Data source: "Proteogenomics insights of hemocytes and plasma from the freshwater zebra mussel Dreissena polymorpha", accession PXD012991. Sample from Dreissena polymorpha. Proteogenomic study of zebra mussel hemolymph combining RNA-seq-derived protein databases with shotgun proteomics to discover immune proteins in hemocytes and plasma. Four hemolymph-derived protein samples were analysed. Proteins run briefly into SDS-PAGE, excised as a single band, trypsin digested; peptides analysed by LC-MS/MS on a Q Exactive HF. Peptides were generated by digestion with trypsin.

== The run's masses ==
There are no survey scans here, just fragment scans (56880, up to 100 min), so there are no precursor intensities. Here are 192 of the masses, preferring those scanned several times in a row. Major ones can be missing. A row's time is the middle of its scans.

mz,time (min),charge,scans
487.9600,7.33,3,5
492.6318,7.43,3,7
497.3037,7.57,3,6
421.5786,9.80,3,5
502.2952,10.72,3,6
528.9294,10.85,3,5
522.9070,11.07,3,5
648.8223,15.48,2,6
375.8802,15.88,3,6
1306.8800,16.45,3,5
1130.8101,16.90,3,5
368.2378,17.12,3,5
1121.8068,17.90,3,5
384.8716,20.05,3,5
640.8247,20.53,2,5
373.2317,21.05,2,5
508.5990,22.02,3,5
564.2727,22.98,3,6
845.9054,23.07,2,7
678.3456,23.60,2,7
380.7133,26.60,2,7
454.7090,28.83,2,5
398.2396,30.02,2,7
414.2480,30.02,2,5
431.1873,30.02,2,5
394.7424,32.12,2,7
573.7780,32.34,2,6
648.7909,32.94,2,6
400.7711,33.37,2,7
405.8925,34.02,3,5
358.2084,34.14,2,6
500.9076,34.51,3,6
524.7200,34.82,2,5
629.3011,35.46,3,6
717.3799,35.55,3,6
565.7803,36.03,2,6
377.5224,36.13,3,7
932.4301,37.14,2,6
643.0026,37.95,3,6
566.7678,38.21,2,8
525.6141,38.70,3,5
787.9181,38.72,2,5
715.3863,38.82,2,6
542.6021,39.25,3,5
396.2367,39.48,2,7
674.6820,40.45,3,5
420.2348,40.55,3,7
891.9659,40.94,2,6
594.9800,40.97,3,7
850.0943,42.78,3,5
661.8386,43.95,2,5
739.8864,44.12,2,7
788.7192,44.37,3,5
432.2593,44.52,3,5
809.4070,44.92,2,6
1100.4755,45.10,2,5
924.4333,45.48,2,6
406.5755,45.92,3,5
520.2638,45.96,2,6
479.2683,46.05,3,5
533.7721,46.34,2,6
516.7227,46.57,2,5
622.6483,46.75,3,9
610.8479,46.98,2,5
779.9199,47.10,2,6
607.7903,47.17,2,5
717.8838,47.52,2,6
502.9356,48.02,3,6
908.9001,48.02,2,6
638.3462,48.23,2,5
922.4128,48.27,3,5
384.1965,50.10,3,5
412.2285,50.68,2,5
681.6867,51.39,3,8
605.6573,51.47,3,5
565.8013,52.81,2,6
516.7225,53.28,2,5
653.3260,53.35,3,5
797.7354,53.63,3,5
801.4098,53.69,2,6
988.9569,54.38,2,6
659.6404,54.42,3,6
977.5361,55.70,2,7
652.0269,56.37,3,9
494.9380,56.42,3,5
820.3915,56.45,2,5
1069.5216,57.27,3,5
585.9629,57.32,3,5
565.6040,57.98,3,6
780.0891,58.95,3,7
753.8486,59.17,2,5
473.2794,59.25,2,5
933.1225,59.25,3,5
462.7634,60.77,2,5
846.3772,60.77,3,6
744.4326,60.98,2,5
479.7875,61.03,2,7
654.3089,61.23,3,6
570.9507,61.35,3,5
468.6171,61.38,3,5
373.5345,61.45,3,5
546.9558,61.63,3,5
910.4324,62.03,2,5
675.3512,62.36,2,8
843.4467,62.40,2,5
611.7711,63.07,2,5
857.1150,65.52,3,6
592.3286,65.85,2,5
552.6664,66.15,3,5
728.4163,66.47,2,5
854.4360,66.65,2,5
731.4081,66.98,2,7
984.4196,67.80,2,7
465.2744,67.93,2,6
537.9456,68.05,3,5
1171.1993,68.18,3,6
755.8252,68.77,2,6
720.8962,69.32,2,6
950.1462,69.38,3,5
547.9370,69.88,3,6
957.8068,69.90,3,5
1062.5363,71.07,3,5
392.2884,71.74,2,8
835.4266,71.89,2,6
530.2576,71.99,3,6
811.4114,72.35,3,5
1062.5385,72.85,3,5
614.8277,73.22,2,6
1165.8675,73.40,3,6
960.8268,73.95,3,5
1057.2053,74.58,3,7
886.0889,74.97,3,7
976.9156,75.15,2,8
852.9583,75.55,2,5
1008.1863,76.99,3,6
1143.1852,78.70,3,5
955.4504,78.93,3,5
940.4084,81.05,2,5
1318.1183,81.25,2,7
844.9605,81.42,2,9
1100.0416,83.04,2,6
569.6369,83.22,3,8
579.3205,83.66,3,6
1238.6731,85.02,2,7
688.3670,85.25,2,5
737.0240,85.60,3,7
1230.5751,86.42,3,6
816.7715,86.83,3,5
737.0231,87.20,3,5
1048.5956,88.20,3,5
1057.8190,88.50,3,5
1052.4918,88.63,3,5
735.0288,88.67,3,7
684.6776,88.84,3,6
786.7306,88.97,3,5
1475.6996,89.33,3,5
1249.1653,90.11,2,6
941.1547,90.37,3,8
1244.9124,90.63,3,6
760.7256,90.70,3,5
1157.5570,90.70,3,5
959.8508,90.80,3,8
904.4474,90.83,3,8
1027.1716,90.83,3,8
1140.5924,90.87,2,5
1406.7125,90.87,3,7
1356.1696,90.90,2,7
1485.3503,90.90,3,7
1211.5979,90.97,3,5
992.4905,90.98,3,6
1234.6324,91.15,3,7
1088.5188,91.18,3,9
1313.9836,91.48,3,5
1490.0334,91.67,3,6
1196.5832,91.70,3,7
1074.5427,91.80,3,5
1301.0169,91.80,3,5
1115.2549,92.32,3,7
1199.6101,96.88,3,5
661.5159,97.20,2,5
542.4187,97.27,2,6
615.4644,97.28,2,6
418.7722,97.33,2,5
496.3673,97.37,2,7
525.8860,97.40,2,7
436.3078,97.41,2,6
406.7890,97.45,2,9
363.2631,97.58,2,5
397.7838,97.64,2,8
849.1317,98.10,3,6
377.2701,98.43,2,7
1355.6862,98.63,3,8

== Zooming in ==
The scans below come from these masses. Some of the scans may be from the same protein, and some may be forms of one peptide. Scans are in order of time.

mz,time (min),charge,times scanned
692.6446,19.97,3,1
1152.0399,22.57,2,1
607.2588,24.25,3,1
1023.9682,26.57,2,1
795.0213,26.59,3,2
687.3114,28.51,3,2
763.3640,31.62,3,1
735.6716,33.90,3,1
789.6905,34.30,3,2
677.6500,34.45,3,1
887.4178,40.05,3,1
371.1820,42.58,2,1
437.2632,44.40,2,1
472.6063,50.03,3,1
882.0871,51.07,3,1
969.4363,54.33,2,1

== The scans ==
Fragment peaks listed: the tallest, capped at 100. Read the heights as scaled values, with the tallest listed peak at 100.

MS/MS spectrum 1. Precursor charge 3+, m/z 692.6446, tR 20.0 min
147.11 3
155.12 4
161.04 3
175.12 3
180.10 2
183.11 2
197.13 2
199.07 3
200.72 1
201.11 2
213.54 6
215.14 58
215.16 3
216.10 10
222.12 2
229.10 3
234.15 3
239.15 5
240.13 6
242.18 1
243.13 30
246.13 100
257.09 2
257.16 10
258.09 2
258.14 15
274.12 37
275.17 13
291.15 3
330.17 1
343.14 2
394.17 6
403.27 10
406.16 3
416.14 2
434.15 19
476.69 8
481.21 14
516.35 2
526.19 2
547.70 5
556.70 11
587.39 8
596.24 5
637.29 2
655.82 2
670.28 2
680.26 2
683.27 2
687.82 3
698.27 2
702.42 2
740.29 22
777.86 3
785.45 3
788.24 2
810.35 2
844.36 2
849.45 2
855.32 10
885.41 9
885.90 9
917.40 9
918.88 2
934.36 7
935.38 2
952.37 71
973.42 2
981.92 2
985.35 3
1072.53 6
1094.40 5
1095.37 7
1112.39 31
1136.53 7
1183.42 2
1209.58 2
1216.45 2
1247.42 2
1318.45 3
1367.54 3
Peptide call: LESQEDTHGDDM(ox)DALKQK
Certainty: 99%
Peak identities:
| m/z | ion |
|---|---|
| 147.11 | y1 |
| 215.14 | a2 |
| 243.13 | b2 |
| 257.16 | y2-H2O |
| 258.14 | y2-NH3 |
| 275.17 | y2 |
| 330.17 | b3 |
| 403.27 | y3 |
| 516.35 | y4 |
| 587.39 | y5 |
| 637.29 | y11^2 |
| 655.82 | y12-CH4SO^2 |
| 687.82 | y12^2 |
| 702.42 | y6 |
| 785.45 | y7-CH4SO |
| 849.45 | y7 |
| 917.40 | y16^2 |
| 973.42 | y17-NH3^2 |
| 981.92 | y17^2 |
| 1072.53 | y10-CH4SO |
| 1136.53 | y10 |
Likely co-fragmented peptide: C(cam)IC(cam)PDGSDSC(cam)SK/2 at m/z 693.26, with y2 234.15, b2 274.12, y3 394.17, b3 434.15, y4 481.21, y5 596.24, y6 683.27, y7 740.29, y8 855.32, y9 952.37, y10 1112.39

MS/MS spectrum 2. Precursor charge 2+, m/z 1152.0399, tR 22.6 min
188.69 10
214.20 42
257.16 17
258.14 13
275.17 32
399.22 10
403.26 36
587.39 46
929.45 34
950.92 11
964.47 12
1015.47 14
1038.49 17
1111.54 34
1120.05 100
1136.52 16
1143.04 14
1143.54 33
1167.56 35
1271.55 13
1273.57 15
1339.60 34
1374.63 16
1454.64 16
Relative to scan 1, the neutral mass is about 227.15 Da heavier. Shared peaks include that scan's y2, y3, y5 and y10.
Peptide call: VKLESQEDTHGDDM(ox)DALKQK
Certainty: 90%
Peak identities:
| m/z | ion |
|---|---|
| 257.16 | y2-H2O |
| 258.14 | y2-NH3 |
| 275.17 | y2 |
| 403.26 | y3 |
| 587.39 | y5 |
| 929.45 | b8 |
| 950.92 | b17^2 |
| 964.47 | y8 |
| 1120.05 | prec-CH4SO^2 |
| 1136.52 | y10 |
| 1143.04 | prec-H2O^2 |
| 1143.54 | prec-H2O^2+i |
| 1167.56 | b10 |
| 1273.57 | y11 |
| 1339.60 | b12 |
| 1374.63 | y12 |
| 1454.64 | b13 |

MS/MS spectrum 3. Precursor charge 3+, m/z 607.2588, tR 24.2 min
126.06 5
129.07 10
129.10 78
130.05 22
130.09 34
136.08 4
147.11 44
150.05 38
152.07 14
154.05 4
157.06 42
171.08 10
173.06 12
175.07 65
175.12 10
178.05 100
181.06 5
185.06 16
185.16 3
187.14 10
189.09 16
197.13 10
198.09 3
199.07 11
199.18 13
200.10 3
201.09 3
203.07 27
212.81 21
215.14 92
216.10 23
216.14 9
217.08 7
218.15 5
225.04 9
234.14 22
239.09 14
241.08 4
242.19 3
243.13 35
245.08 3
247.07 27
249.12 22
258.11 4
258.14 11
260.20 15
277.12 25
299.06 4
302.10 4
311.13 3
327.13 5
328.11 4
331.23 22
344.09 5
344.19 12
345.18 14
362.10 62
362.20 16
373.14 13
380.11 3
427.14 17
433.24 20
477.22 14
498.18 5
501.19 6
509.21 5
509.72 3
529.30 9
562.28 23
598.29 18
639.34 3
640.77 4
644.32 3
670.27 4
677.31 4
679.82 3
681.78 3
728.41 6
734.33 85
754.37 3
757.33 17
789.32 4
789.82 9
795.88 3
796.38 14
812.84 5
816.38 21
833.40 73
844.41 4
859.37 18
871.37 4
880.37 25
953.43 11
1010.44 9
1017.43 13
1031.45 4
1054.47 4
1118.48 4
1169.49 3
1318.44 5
Compared with scan 1, this peptide measures about 256.16 Da lighter. Shared peaks include that scan's b2 and y1. Moved by the same mass, divided by the ion's charge: that scan's y5 to 331.23 (y3 here), y10 to 880.37 (y8 here), y11^2 to 509.21 (y9^2 here), y16^2 to 789.32 (y14^2 here).
Peptide call: LESQEDTHGDDM(ox)DALK
Certainty: 99%
Peak identities:
| m/z | ion |
|---|---|
| 129.10 | y1-H2O |
| 130.09 | y1-NH3 |
| 147.11 | y1 |
| 215.14 | a2 |
| 216.14 | a2+i |
| 242.19 | y2-H2O |
| 243.13 | b2 |
| 260.20 | y2 |
| 331.23 | y3 |
| 477.22 | y9-CH4SO^2 |
| 509.21 | y9^2 |
| 529.30 | y5-CH4SO |
| 681.78 | y12^2 |
| 757.33 | y14-CH4SO^2 |
| 789.32 | y14^2 |
| 816.38 | y8-CH4SO |
| 880.37 | y8 |
| 953.43 | y9-CH4SO |
| 1017.43 | y9 |
| 1054.47 | y10-CH4SO |
| 1118.48 | y10 |

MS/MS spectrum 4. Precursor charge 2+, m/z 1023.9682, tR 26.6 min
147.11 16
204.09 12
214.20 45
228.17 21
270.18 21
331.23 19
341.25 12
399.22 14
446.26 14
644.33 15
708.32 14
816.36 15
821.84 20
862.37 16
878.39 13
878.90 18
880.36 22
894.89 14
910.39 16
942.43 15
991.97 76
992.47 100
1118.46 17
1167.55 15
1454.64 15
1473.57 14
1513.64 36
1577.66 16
Compared with scan 3, the neutral mass is about 227.17 Da heavier. Recurring here: that scan's y1, y3, y8 and y10.
Peptide call: VKLESQEDTHGDDM(ox)DALK
Certainty: 99%
Peak identities:
| m/z | ion |
|---|---|
| 147.11 | y1 |
| 228.17 | b2 |
| 331.23 | y3 |
| 341.25 | b3 |
| 446.26 | y4 |
| 708.32 | y6 |
| 862.37 | y8-H2O |
| 878.39 | y16-CH4SO^2 |
| 880.36 | y8 |
| 910.39 | y16^2 |
| 991.97 | prec-CH4SO^2 |
| 992.47 | prec-CH4SO^2+i |
| 1118.46 | y10 |
| 1167.55 | b10 |
| 1454.64 | b13 |
| 1473.57 | y13-NH3 |
| 1513.64 | y14-CH4SO |
| 1577.66 | y14 |

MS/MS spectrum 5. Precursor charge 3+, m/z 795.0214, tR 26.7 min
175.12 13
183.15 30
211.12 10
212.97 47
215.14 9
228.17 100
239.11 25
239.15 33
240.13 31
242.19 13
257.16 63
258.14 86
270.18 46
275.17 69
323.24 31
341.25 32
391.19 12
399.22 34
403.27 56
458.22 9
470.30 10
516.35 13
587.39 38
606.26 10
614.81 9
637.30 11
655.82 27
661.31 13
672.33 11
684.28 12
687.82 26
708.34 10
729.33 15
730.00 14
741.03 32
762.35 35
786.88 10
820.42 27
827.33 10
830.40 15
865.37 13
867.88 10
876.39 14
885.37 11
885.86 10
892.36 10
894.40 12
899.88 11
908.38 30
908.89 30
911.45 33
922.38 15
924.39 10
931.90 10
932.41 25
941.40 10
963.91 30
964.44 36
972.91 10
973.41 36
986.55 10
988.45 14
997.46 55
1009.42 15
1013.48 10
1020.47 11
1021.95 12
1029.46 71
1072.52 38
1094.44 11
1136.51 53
Relative to scan 2, this peptide measures about 79.98 Da heavier. Recurring here: that scan's y2, y3, y5 and y10. Moved by the same mass: that scan's b8 to 1009.42.
Peptide call: VKLES(ph)QEDTHGDDM(ox)DALKQK
Certainty: 95%
Peak identities:
| m/z | ion |
|---|---|
| 211.12 | TH-CO internal |
| 228.17 | b2 |
| 239.11 | TH internal |
| 242.19 | KL internal |
| 257.16 | y2-H2O |
| 258.14 | y2-NH3 |
| 275.17 | y2 |
| 323.24 | b3-H2O |
| 341.25 | b3 |
| 403.27 | y3 |
| 470.30 | b4 |
| 516.35 | y4 |
| 587.39 | y5 |
| 637.30 | b5 |
| 655.82 | y12-CH4SO^2 |
| 661.31 | b12-H3PO4^2 |
| 687.82 | y12^2 |
| 762.35 | prec-H3PO4^3 |
| 865.37 | y15-NH3^2 |
| 876.39 | b7-H2O |
| 885.37 | b16-H3PO4^2 |
| 894.40 | b7 |
| 908.38 | y16-H3PO4^2 |
| 911.45 | b8-H3PO4 |
| 972.91 | y17-H3PO4^2 |
| 1009.42 | b8 |
| 1029.46 | y18-H3PO4^2 |
| 1072.52 | y10-CH4SO |
| 1136.51 | y10 |

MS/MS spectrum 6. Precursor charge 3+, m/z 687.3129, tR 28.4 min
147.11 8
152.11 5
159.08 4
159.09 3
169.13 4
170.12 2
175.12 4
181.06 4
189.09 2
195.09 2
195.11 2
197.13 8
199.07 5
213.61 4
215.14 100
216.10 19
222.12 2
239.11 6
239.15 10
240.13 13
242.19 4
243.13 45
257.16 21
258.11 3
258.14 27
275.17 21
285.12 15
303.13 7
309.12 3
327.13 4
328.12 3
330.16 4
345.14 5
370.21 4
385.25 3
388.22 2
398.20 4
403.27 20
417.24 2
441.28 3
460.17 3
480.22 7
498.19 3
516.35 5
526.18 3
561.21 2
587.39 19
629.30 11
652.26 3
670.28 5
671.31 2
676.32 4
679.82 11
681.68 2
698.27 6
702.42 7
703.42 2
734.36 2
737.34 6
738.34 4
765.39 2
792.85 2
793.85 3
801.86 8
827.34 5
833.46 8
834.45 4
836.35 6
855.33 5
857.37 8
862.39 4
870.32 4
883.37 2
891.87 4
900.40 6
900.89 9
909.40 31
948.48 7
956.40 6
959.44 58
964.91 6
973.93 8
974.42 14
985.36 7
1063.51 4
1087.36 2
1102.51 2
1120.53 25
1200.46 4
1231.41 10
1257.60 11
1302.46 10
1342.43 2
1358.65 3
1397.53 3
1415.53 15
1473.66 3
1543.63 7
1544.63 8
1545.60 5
Against scan 1, the neutral mass is about 16.00 Da lighter. The peaks in common include scan 1's b2, b3, y1, y2, y3, y4, y5 and y6. Shifted by that mass, divided by the ion's charge: scan 1's y7 to 833.46, y10 to 1120.53, y11^2 to 629.30, y12^2 to 679.82, y16^2 to 909.40.
Peptide call: LESQEDTHGDDMDALKQK
Certainty: 99%
Peak identities:
| m/z | ion |
|---|---|
| 147.11 | y1 |
| 195.09 | HG internal |
| 215.14 | a2 |
| 239.11 | TH internal |
| 242.19 | LK internal |
| 243.13 | b2 |
| 257.16 | y2-H2O |
| 258.11 | QE internal |
| 258.14 | y2-NH3 |
| 275.17 | y2 |
| 327.13 | ESQ-H2O internal |
| 330.16 | b3 |
| 345.14 | ESQ internal |
| 385.25 | y3-H2O |
| 403.27 | y3 |
| 460.17 | SQED internal |
| 516.35 | y4 |
| 587.39 | y5 |
| 629.30 | y11^2 |
| 671.31 | y12-NH3^2 |
| 679.82 | y12^2 |
| 702.42 | y6 |
| 737.34 | y13^2 |
| 792.85 | y14-H2O^2 |
| 801.86 | y14^2 |
| 833.46 | y7 |
| 857.37 | y15-NH3^2 |
| 900.40 | y16-H2O^2 |
| 900.89 | y16-NH3^2 |
| 909.40 | y16^2 |
| 948.48 | y8 |
| 964.91 | y17-H2O^2 |
| 973.93 | y17^2 |
| 1063.51 | y9 |
| 1102.51 | y10-H2O |
| 1120.53 | y10 |
| 1257.60 | y11 |
| 1358.65 | y12 |
| 1473.66 | y13 |
Likely co-fragmented peptide: SAGSIPGESSTPER/2 at m/z 687.83, with b2 159.08, y1 175.12, b3 216.10, b4 303.13, y8 862.39, y9 959.44

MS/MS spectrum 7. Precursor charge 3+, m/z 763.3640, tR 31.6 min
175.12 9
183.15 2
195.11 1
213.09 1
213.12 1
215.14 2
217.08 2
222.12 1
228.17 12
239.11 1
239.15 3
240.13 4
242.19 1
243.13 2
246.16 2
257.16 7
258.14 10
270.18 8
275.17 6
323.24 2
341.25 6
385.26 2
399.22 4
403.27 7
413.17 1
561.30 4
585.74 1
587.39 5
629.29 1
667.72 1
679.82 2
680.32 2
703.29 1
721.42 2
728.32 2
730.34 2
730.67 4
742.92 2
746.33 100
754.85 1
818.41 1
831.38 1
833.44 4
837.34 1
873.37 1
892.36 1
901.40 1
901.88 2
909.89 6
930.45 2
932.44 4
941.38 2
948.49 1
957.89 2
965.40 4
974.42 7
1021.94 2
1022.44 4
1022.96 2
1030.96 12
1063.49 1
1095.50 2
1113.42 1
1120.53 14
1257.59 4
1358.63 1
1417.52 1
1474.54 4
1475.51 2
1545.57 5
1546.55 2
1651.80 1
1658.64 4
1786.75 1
Compared with scan 2, this peptide measures about 15.00 Da lighter. The peaks in common include scan 2's y2, y3 and y5.
Peptide call: VKLESQ(deam)EDTHGDDMDALKQK
Certainty: 95%
Peak identities:
| m/z | ion |
|---|---|
| 228.17 | b2 |
| 257.16 | y2-H2O |
| 258.14 | y2-NH3 |
| 275.17 | y2 |
| 323.24 | b3-H2O |
| 341.25 | b3 |
| 385.26 | y3-H2O |
| 403.27 | y3 |
| 587.39 | y5 |
| 629.29 | y11^2 |
| 679.82 | y12^2 |
| 728.32 | b13^2 |
| 730.34 | y19^3 |
| 730.67 | y19^3+i |
| 833.44 | y7 |
| 901.40 | y16-NH3^2 |
| 909.89 | y16^2 |
| 930.45 | b8 |
| 948.49 | y8 |
| 965.40 | y17-H2O^2 |
| 974.42 | y17^2 |
| 1021.94 | y18-H2O^2 |
| 1022.44 | y18-NH3^2 |
| 1030.96 | y18^2 |
| 1120.53 | y10 |
| 1257.59 | y11 |
| 1358.63 | y12 |

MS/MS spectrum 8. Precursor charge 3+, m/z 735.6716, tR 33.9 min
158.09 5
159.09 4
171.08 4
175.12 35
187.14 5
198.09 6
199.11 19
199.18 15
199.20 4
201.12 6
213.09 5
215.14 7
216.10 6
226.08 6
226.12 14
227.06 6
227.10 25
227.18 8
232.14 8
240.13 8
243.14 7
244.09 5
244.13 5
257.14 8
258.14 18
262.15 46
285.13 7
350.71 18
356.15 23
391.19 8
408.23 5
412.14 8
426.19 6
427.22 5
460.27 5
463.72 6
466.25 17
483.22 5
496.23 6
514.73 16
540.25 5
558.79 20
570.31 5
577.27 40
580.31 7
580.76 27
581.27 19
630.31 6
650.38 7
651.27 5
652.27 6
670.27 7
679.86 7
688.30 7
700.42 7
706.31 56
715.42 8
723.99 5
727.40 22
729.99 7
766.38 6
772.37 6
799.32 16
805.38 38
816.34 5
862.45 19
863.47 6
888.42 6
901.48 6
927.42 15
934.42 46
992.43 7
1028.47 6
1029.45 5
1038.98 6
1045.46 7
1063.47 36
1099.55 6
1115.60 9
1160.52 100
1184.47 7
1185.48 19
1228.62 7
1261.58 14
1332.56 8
Peptide call: QDADKEEKTPEEVEWESR
Certainty: 99%
Peak identities:
| m/z | ion |
|---|---|
| 158.09 | y1-NH3 |
| 159.09 | imm(W) |
| 175.12 | y1 |
| 199.11 | TP internal |
| 216.10 | a2 |
| 226.08 | b2-H2O |
| 227.06 | b2-NH3 |
| 227.10 | PE internal |
| 240.13 | KE-H2O internal |
| 244.09 | b2 |
| 258.14 | KE internal |
| 262.15 | y2 |
| 356.15 | PEE internal |
| 391.19 | y3 |
| 412.14 | b4-H2O |
| 463.72 | b8-H2O^2 |
| 514.73 | b9-NH3^2 |
| 577.27 | y4 |
| 580.76 | y9^2 |
| 670.27 | b6-NH3 |
| 688.30 | y5-H2O |
| 706.31 | y5 |
| 729.99 | prec-NH3^3 |
| 799.32 | b7-NH3 |
| 805.38 | y6 |
| 816.34 | b7 |
| 888.42 | y14^2 |
| 934.42 | y7 |
| 1028.47 | b9-NH3 |
| 1038.98 | y17^2 |
| 1045.46 | b9 |
| 1063.47 | y8 |
| 1160.52 | y9 |
| 1261.58 | y10 |

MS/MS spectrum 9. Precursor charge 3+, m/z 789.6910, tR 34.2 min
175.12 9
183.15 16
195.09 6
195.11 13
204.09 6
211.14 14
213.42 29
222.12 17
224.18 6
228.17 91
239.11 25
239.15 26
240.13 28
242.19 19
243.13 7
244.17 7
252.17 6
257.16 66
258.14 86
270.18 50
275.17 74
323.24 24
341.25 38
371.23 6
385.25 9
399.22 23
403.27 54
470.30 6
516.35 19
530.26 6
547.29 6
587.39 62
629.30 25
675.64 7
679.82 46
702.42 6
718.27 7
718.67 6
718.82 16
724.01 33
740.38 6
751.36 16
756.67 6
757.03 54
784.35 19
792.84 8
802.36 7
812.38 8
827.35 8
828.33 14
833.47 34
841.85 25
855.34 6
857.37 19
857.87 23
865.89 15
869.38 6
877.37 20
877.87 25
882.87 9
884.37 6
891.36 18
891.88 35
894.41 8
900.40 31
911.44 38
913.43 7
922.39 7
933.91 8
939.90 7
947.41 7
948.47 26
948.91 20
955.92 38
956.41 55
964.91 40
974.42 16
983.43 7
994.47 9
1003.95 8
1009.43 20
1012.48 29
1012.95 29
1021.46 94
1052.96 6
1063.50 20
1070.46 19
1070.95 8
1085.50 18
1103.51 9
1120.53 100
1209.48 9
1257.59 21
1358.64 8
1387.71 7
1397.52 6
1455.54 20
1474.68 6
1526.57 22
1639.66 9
Relative to scan 5, this peptide measures about 15.99 Da lighter. The peaks in common include that scan's b3, b4, b7, b8, y2, y3, y4 and y5. Moved by the same mass, divided by the ion's charge: scan 5's y10 to 1120.53, y12^2 to 679.82.
Peptide call: VKLES(ph)QEDTHGDDMDALKQK
Certainty: 98%
Peak identities:
| m/z | ion |
|---|---|
| 195.09 | HG internal |
| 211.14 | b2-NH3 |
| 228.17 | b2 |
| 239.11 | TH internal |
| 242.19 | KL internal |
| 243.13 | LE internal |
| 257.16 | y2-H2O |
| 258.14 | y2-NH3 |
| 275.17 | y2 |
| 323.24 | b3-H2O |
| 341.25 | b3 |
| 371.23 | KLE internal |
| 385.25 | y3-H2O |
| 403.27 | y3 |
| 470.30 | b4 |
| 516.35 | y4 |
| 587.39 | y5 |
| 629.30 | y11^2 |
| 679.82 | y12^2 |
| 702.42 | y6 |
| 718.82 | b13-H3PO4^2 |
| 756.67 | y19^3 |
| 757.03 | prec-H3PO4^3 |
| 784.35 | b14-H3PO4^2 |
| 792.84 | y14-H2O^2 |
| 833.47 | y7 |
| 841.85 | b15-H3PO4^2 |
| 857.37 | y15-NH3^2 |
| 857.87 | y15-NH3^2+i |
| 865.89 | y15^2 |
| 877.37 | b7-NH3 |
| 894.41 | b7 |
| 900.40 | y16-H3PO4^2 |
| 911.44 | b8-H3PO4 |
| 933.91 | b17-H3PO4^2 |
| 948.47 | y8 |
| 964.91 | y17-H3PO4^2 |
| 1009.43 | b8 |
| 1012.48 | b9-H3PO4 |
| 1021.46 | y18-H3PO4^2 |
| 1063.50 | y9 |
| 1070.46 | y18^2 |
| 1085.50 | y19-H3PO4^2 |
| 1103.51 | y10-NH3 |
| 1120.53 | y10 |
| 1257.59 | y11 |
| 1358.64 | y12 |

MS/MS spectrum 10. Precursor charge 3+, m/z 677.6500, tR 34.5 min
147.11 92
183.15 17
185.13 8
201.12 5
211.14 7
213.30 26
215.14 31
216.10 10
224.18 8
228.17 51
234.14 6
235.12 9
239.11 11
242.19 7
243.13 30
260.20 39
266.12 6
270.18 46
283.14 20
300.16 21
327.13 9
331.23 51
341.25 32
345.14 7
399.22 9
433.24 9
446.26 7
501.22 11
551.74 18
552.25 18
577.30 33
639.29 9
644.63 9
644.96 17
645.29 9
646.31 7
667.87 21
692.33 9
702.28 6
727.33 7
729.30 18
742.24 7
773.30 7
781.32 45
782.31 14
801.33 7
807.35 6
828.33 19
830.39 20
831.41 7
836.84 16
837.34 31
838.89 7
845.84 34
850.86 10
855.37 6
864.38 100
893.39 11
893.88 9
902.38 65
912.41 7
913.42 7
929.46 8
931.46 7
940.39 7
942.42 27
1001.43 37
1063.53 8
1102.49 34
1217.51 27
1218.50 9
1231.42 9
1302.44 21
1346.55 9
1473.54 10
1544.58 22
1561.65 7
Compared with scan 4, this peptide measures about 15.99 Da lighter. Shared peaks include scan 4's b2, b3, y1, y3 and y4. Shifted by that mass, divided by the ion's charge: that scan's y6 to 692.33, y8 to 864.38, y10 to 1102.49, y14 to 1561.65, y16^2 to 902.38.
Peptide call: VKLESQEDTHGDDMDALK
Certainty: 99%
Peak identities:
| m/z | ion |
|---|---|
| 147.11 | y1 |
| 185.13 | AL internal |
| 211.14 | b2-NH3 |
| 215.14 | LE-CO internal |
| 216.10 | SQ internal |
| 228.17 | b2 |
| 239.11 | TH internal |
| 242.19 | y2-H2O |
| 243.13 | LE internal |
| 260.20 | y2 |
| 300.16 | DAL internal |
| 327.13 | ESQ-H2O internal |
| 331.23 | y3 |
| 341.25 | b3 |
| 345.14 | ESQ internal |
| 446.26 | y4 |
| 501.22 | y9^2 |
| 551.74 | y10^2 |
| 552.25 | y10^2+i |
| 577.30 | y5 |
| 644.63 | y17^3 |
| 644.96 | y17^3+i |
| 692.33 | y6 |
| 729.30 | y13-NH3^2 |
| 781.32 | y14^2 |
| 807.35 | y7 |
| 836.84 | y15-H2O^2 |
| 837.34 | y15-NH3^2 |
| 845.84 | y15^2 |
| 850.86 | b15^2 |
| 864.38 | y8 |
| 893.39 | y16-H2O^2 |
| 893.88 | y16-NH3^2 |
| 902.38 | y16^2 |
| 929.46 | b8 |
| 1001.43 | y9 |
| 1102.49 | y10 |
| 1217.51 | y11 |
| 1346.55 | y12 |
| 1561.65 | y14 |

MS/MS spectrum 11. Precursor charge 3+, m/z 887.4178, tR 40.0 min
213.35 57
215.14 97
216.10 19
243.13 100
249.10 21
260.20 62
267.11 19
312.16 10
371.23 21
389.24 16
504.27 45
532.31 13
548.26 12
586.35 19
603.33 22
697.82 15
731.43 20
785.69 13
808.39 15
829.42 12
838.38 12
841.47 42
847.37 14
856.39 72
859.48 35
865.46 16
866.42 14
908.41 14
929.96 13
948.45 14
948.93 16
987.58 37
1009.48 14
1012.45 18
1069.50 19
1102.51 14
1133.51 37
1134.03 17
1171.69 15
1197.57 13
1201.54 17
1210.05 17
Against scan 1, the neutral mass is about 584.32 Da heavier. The peaks in common include scan 1's b2. Moved by the same mass: that scan's y1 to 731.43 (y6 here), y2 to 859.48 (y7 here), y3 to 987.58 (y8 here), y5 to 1171.69 (y10 here).
Peptide call: LESQEDTHGDDM(ox)DALKQKVDELK
Certainty: 90%
Peak identities:
| m/z | ion |
|---|---|
| 215.14 | a2 |
| 216.10 | SQ internal |
| 243.13 | b2 |
| 260.20 | y2 |
| 312.16 | b3-H2O |
| 371.23 | y3-H2O |
| 389.24 | y3 |
| 504.27 | y4 |
| 586.35 | y10^2 |
| 603.33 | y5 |
| 731.43 | y6 |
| 841.47 | y7-H2O |
| 859.48 | y7 |
| 987.58 | y8 |
| 1171.69 | y10 |

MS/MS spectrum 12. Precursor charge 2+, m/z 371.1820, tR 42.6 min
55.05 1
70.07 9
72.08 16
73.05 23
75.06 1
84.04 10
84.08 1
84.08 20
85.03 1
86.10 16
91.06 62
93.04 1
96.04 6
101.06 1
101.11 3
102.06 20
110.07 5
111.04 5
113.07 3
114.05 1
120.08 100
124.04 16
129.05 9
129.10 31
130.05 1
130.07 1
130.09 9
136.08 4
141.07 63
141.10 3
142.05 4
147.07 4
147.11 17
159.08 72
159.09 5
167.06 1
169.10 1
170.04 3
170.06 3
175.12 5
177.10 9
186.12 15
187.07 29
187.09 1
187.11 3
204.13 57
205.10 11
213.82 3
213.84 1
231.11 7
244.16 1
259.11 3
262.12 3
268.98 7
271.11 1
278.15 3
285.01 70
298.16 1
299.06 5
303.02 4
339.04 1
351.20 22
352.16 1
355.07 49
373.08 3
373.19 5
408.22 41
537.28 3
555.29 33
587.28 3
Peptide call: GEFGFGK
Certainty: 98%
Peak identities:
| m/z | ion |
|---|---|
| 84.04 | imm(E-H2O) |
| 84.08 | imm(K-NH3) |
| 101.11 | imm(K) |
| 102.06 | imm(E) |
| 120.08 | imm(F) |
| 129.10 | y1-H2O |
| 130.09 | y1-NH3 |
| 147.11 | y1 |
| 159.08 | a2 |
| 177.10 | FG-CO internal |
| 186.12 | y2-H2O |
| 187.07 | b2 |
| 187.11 | y2-NH3 |
| 204.13 | y2 |
| 205.10 | FG internal |
| 262.12 | GFG internal |
| 278.15 | y5^2 |
| 351.20 | y3 |
| 408.22 | y4 |
| 555.29 | y5 |

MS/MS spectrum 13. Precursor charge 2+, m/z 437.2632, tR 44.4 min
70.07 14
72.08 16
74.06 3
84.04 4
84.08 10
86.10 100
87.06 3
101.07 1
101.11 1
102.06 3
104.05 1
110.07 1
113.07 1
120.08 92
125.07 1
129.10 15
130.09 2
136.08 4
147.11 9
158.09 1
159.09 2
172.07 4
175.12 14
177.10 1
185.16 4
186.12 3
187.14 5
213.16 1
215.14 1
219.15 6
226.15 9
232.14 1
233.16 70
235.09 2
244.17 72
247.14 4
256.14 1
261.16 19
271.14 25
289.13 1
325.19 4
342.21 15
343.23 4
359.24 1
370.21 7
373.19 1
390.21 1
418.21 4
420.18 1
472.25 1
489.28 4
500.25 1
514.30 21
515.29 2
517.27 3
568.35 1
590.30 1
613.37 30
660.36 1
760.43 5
Peptide call: LFVGNVPK
Certainty: 99%
Peak identities:
| m/z | ion |
|---|---|
| 70.07 | imm(P) |
| 72.08 | imm(V) |
| 84.08 | imm(K-NH3) |
| 86.10 | imm(L/I) |
| 87.06 | imm(N) |
| 101.11 | imm(K) |
| 120.08 | imm(F) |
| 129.10 | y1-H2O |
| 130.09 | y1-NH3 |
| 147.11 | y1 |
| 172.07 | GN internal |
| 219.15 | FV-CO internal |
| 226.15 | y2-H2O |
| 233.16 | a2 |
| 244.17 | y2 |
| 247.14 | FV internal |
| 261.16 | b2 |
| 271.14 | VGN internal |
| 342.21 | b3-H2O |
| 343.23 | y3 |
| 370.21 | VGNV internal |
| 418.21 | FVGN internal |
| 514.30 | y5 |
| 613.37 | y6 |
| 760.43 | y7 |

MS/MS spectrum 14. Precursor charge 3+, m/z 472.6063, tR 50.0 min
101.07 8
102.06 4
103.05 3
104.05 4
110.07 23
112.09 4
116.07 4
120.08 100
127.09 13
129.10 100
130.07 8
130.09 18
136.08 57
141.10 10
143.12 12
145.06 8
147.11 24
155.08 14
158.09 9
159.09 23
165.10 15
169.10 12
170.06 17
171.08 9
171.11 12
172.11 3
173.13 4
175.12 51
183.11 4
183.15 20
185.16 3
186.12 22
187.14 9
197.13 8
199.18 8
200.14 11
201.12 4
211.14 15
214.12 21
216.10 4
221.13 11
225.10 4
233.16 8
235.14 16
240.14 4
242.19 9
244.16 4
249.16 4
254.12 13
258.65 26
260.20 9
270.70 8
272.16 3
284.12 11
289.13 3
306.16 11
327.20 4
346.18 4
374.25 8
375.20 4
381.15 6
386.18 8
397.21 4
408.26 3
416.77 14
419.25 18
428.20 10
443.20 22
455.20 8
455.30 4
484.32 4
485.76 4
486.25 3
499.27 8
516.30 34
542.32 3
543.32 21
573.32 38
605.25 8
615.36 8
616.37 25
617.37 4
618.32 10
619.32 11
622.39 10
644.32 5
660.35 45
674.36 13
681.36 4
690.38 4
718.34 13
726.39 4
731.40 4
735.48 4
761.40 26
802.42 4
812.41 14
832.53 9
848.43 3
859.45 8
Peptide call: IKVNISTSGPLMR
Certainty: 99%
Peak identities:
| m/z | ion |
|---|---|
| 104.05 | imm(M) |
| 112.09 | imm(R-NH3) |
| 158.09 | y1-NH3 |
| 175.12 | y1 |
| 242.19 | b2 |
| 258.65 | y4^2 |
| 289.13 | y2-NH3 |
| 306.16 | y2 |
| 419.25 | y3 |
| 455.30 | b4 |
| 499.27 | y4-NH3 |
| 516.30 | y4 |
| 573.32 | y5 |
| 660.35 | y6 |
| 761.40 | y7 |
| 848.43 | y8 |

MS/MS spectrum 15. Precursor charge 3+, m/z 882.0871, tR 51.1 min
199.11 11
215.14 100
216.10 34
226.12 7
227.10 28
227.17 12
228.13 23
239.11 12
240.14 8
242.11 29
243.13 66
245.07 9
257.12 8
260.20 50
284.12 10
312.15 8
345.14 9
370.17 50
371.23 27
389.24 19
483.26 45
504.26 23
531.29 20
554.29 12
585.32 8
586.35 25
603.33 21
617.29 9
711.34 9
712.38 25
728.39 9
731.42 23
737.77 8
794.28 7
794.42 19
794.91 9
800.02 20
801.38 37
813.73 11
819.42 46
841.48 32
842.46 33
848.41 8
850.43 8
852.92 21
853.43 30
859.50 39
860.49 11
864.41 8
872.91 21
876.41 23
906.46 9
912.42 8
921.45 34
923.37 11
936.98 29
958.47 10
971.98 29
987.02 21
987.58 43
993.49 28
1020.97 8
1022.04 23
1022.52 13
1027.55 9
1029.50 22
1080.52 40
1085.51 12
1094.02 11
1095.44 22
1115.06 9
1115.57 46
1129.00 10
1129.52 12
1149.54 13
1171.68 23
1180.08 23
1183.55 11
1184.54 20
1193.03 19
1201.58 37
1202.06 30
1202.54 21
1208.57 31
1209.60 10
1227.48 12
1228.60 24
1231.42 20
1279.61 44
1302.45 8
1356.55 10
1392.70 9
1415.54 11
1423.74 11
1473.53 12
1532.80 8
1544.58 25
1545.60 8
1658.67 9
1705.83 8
Against scan 11, this peptide measures about 15.99 Da lighter. Recurring here: scan 11's y2, y3, y4, y5, y6, y7, y8 and y10^2.
Peptide call: LESQEDTHGDDMDALKQKVDELK
Certainty: 99%
Peak identities:
| m/z | ion |
|---|---|
| 215.14 | a2 |
| 216.10 | SQ internal |
| 239.11 | TH internal |
| 243.13 | b2 |
| 245.07 | ED internal |
| 260.20 | y2 |
| 312.15 | b3-H2O |
| 345.14 | ESQ internal |
| 371.23 | y3-H2O |
| 389.24 | y3 |
| 504.26 | y4 |
| 585.32 | y5-H2O |
| 586.35 | y10^2 |
| 603.33 | y5 |
| 731.42 | y6 |
| 801.38 | y21^3 |
| 841.48 | y7-H2O |
| 842.46 | y7-NH3 |
| 852.92 | y15^2 |
| 853.43 | y15^2+i |
| 859.50 | y7 |
| 876.41 | prec-NH3^3 |
| 921.45 | y16^2 |
| 923.37 | b8-NH3 |
| 971.98 | y17^2 |
| 987.58 | y8 |
| 1020.97 | y18-NH3^2 |
| 1029.50 | y18^2 |
| 1085.51 | y19-NH3^2 |
| 1094.02 | y19^2 |
| 1149.54 | y20-NH3^2 |
| 1193.03 | b21^2 |
| 1227.48 | b11 |
| 1473.53 | b13 |
| 1532.80 | y13 |
| 1544.58 | b14 |

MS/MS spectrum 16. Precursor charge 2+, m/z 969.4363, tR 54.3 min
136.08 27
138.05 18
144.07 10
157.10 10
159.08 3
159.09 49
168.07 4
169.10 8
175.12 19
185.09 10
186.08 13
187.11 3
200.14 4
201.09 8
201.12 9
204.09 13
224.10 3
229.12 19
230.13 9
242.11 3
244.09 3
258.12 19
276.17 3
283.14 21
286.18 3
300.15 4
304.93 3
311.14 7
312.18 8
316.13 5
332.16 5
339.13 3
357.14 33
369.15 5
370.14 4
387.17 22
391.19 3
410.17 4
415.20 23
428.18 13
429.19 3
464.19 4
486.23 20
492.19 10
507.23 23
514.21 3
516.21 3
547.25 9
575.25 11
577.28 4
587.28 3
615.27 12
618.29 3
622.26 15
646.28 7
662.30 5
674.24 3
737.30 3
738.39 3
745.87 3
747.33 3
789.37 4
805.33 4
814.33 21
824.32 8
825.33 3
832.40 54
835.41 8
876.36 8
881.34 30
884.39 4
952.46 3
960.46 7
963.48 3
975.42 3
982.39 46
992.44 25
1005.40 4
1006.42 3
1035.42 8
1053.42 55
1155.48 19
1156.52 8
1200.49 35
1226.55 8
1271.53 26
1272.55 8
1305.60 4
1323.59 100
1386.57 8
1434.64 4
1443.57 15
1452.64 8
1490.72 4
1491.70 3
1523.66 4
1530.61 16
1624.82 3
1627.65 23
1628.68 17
Peptide call: VEWAEPAYC(cam)PSAEETAK
Certainty: 99%
Peak identities:
| m/z | ion |
|---|---|
| 136.08 | imm(Y) |
| 159.09 | imm(W) |
| 200.14 | y2-H2O |
| 201.12 | a2 |
| 229.12 | b2 |
| 332.16 | PAY internal |
| 369.15 | EWA-H2O internal |
| 387.17 | EWA internal |
| 415.20 | b3 |
| 486.23 | b4 |
| 492.19 | PAYC(cam) internal |
| 514.21 | PSAEE internal |
| 516.21 | EWAE internal |
| 577.28 | y5 |
| 587.28 | a5 |
| 615.27 | b5 |
| 662.30 | y12^2 |
| 832.40 | y8 |
| 975.42 | y9-NH3 |
| 992.44 | y9 |
| 1155.48 | y10 |
| 1226.55 | y11 |
| 1272.55 | b11-H2O |
| 1305.60 | y12-H2O |
| 1323.59 | y12 |
| 1434.64 | y13-H2O |
| 1452.64 | y13 |
| 1523.66 | y14 |
Likely co-fragmented peptide: FYPSGDAFATGSDDATC(cam)R/2 at m/z 969.40, with y1 175.12, b2 311.14, y4 507.23, y5 622.26, y7 824.32, y8 881.34, y9 982.39, y10 1053.42, y11 1200.49, y12 1271.53, y14 1443.57, y15 1530.61, y16 1627.65

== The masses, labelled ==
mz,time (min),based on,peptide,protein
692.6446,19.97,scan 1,LESQEDTHGDDM(ox)DALKQK,Superoxide dismutase copper/zinc binding domain-containing protein (A0A9D4JL19)
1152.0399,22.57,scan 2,VKLESQEDTHGDDM(ox)DALKQK,Superoxide dismutase copper/zinc binding domain-containing protein (A0A9D4JL19)
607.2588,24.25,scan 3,LESQEDTHGDDM(ox)DALK,Superoxide dismutase copper/zinc binding domain-containing protein (A0A9D4JL19)
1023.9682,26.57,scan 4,VKLESQEDTHGDDM(ox)DALK,Superoxide dismutase copper/zinc binding domain-containing protein (A0A9D4JL19)
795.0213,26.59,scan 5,VKLES(ph)QEDTHGDDM(ox)DALKQK,Superoxide dismutase copper/zinc binding domain-containing protein (A0A9D4JL19)
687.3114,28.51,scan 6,LESQEDTHGDDMDALKQK,Superoxide dismutase copper/zinc binding domain-containing protein (A0A9D4JL19)
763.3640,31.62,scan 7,VKLESQ(deam)EDTHGDDMDALKQK,Superoxide dismutase copper/zinc binding domain-containing protein (A0A9D4JL19)
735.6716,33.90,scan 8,QDADKEEKTPEEVEWESR,RRM domain-containing protein (A0A9D4DDS2)
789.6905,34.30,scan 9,VKLES(ph)QEDTHGDDMDALKQK,Superoxide dismutase copper/zinc binding domain-containing protein (A0A9D4JL19)
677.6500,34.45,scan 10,VKLESQEDTHGDDMDALK,Superoxide dismutase copper/zinc binding domain-containing protein (A0A9D4JL19)
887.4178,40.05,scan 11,LESQEDTHGDDM(ox)DALKQKVDELK,Superoxide dismutase copper/zinc binding domain-containing protein (A0A9D4JL19)
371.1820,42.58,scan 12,GEFGFGK,RRM domain-containing protein (A0A9D4DDS2)
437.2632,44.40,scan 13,LFVGNVPK,RRM domain-containing protein (A0A9D4DDS2)
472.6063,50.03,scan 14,IKVNISTSGPLMR,RRM domain-containing protein (A0A9D4DDS2)
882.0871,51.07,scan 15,LESQEDTHGDDMDALKQKVDELK,Superoxide dismutase copper/zinc binding domain-containing protein (A0A9D4JL19)
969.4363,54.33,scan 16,VEWAEPAYC(cam)PSAEETAK,RRM domain-containing protein (A0A9D4DDS2)

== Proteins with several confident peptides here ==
- Scans 1, 2, 3, 4, 5, 6, 7, 9, 10, 11 and 15: 5 peptides of Superoxide dismutase copper/zinc binding domain-containing protein (DPMN_117744, A0A9D4JL19). These scans cover residues 36-60 of its 268 residues.
- Scans 8, 12, 13, 14 and 16: 5 peptides of RRM domain-containing protein (DPMN_181080, A0A9D4DDS2). These scans cover residues 27-44, 275-282, 354-370, 435-447 and 460-466 of its 484 residues.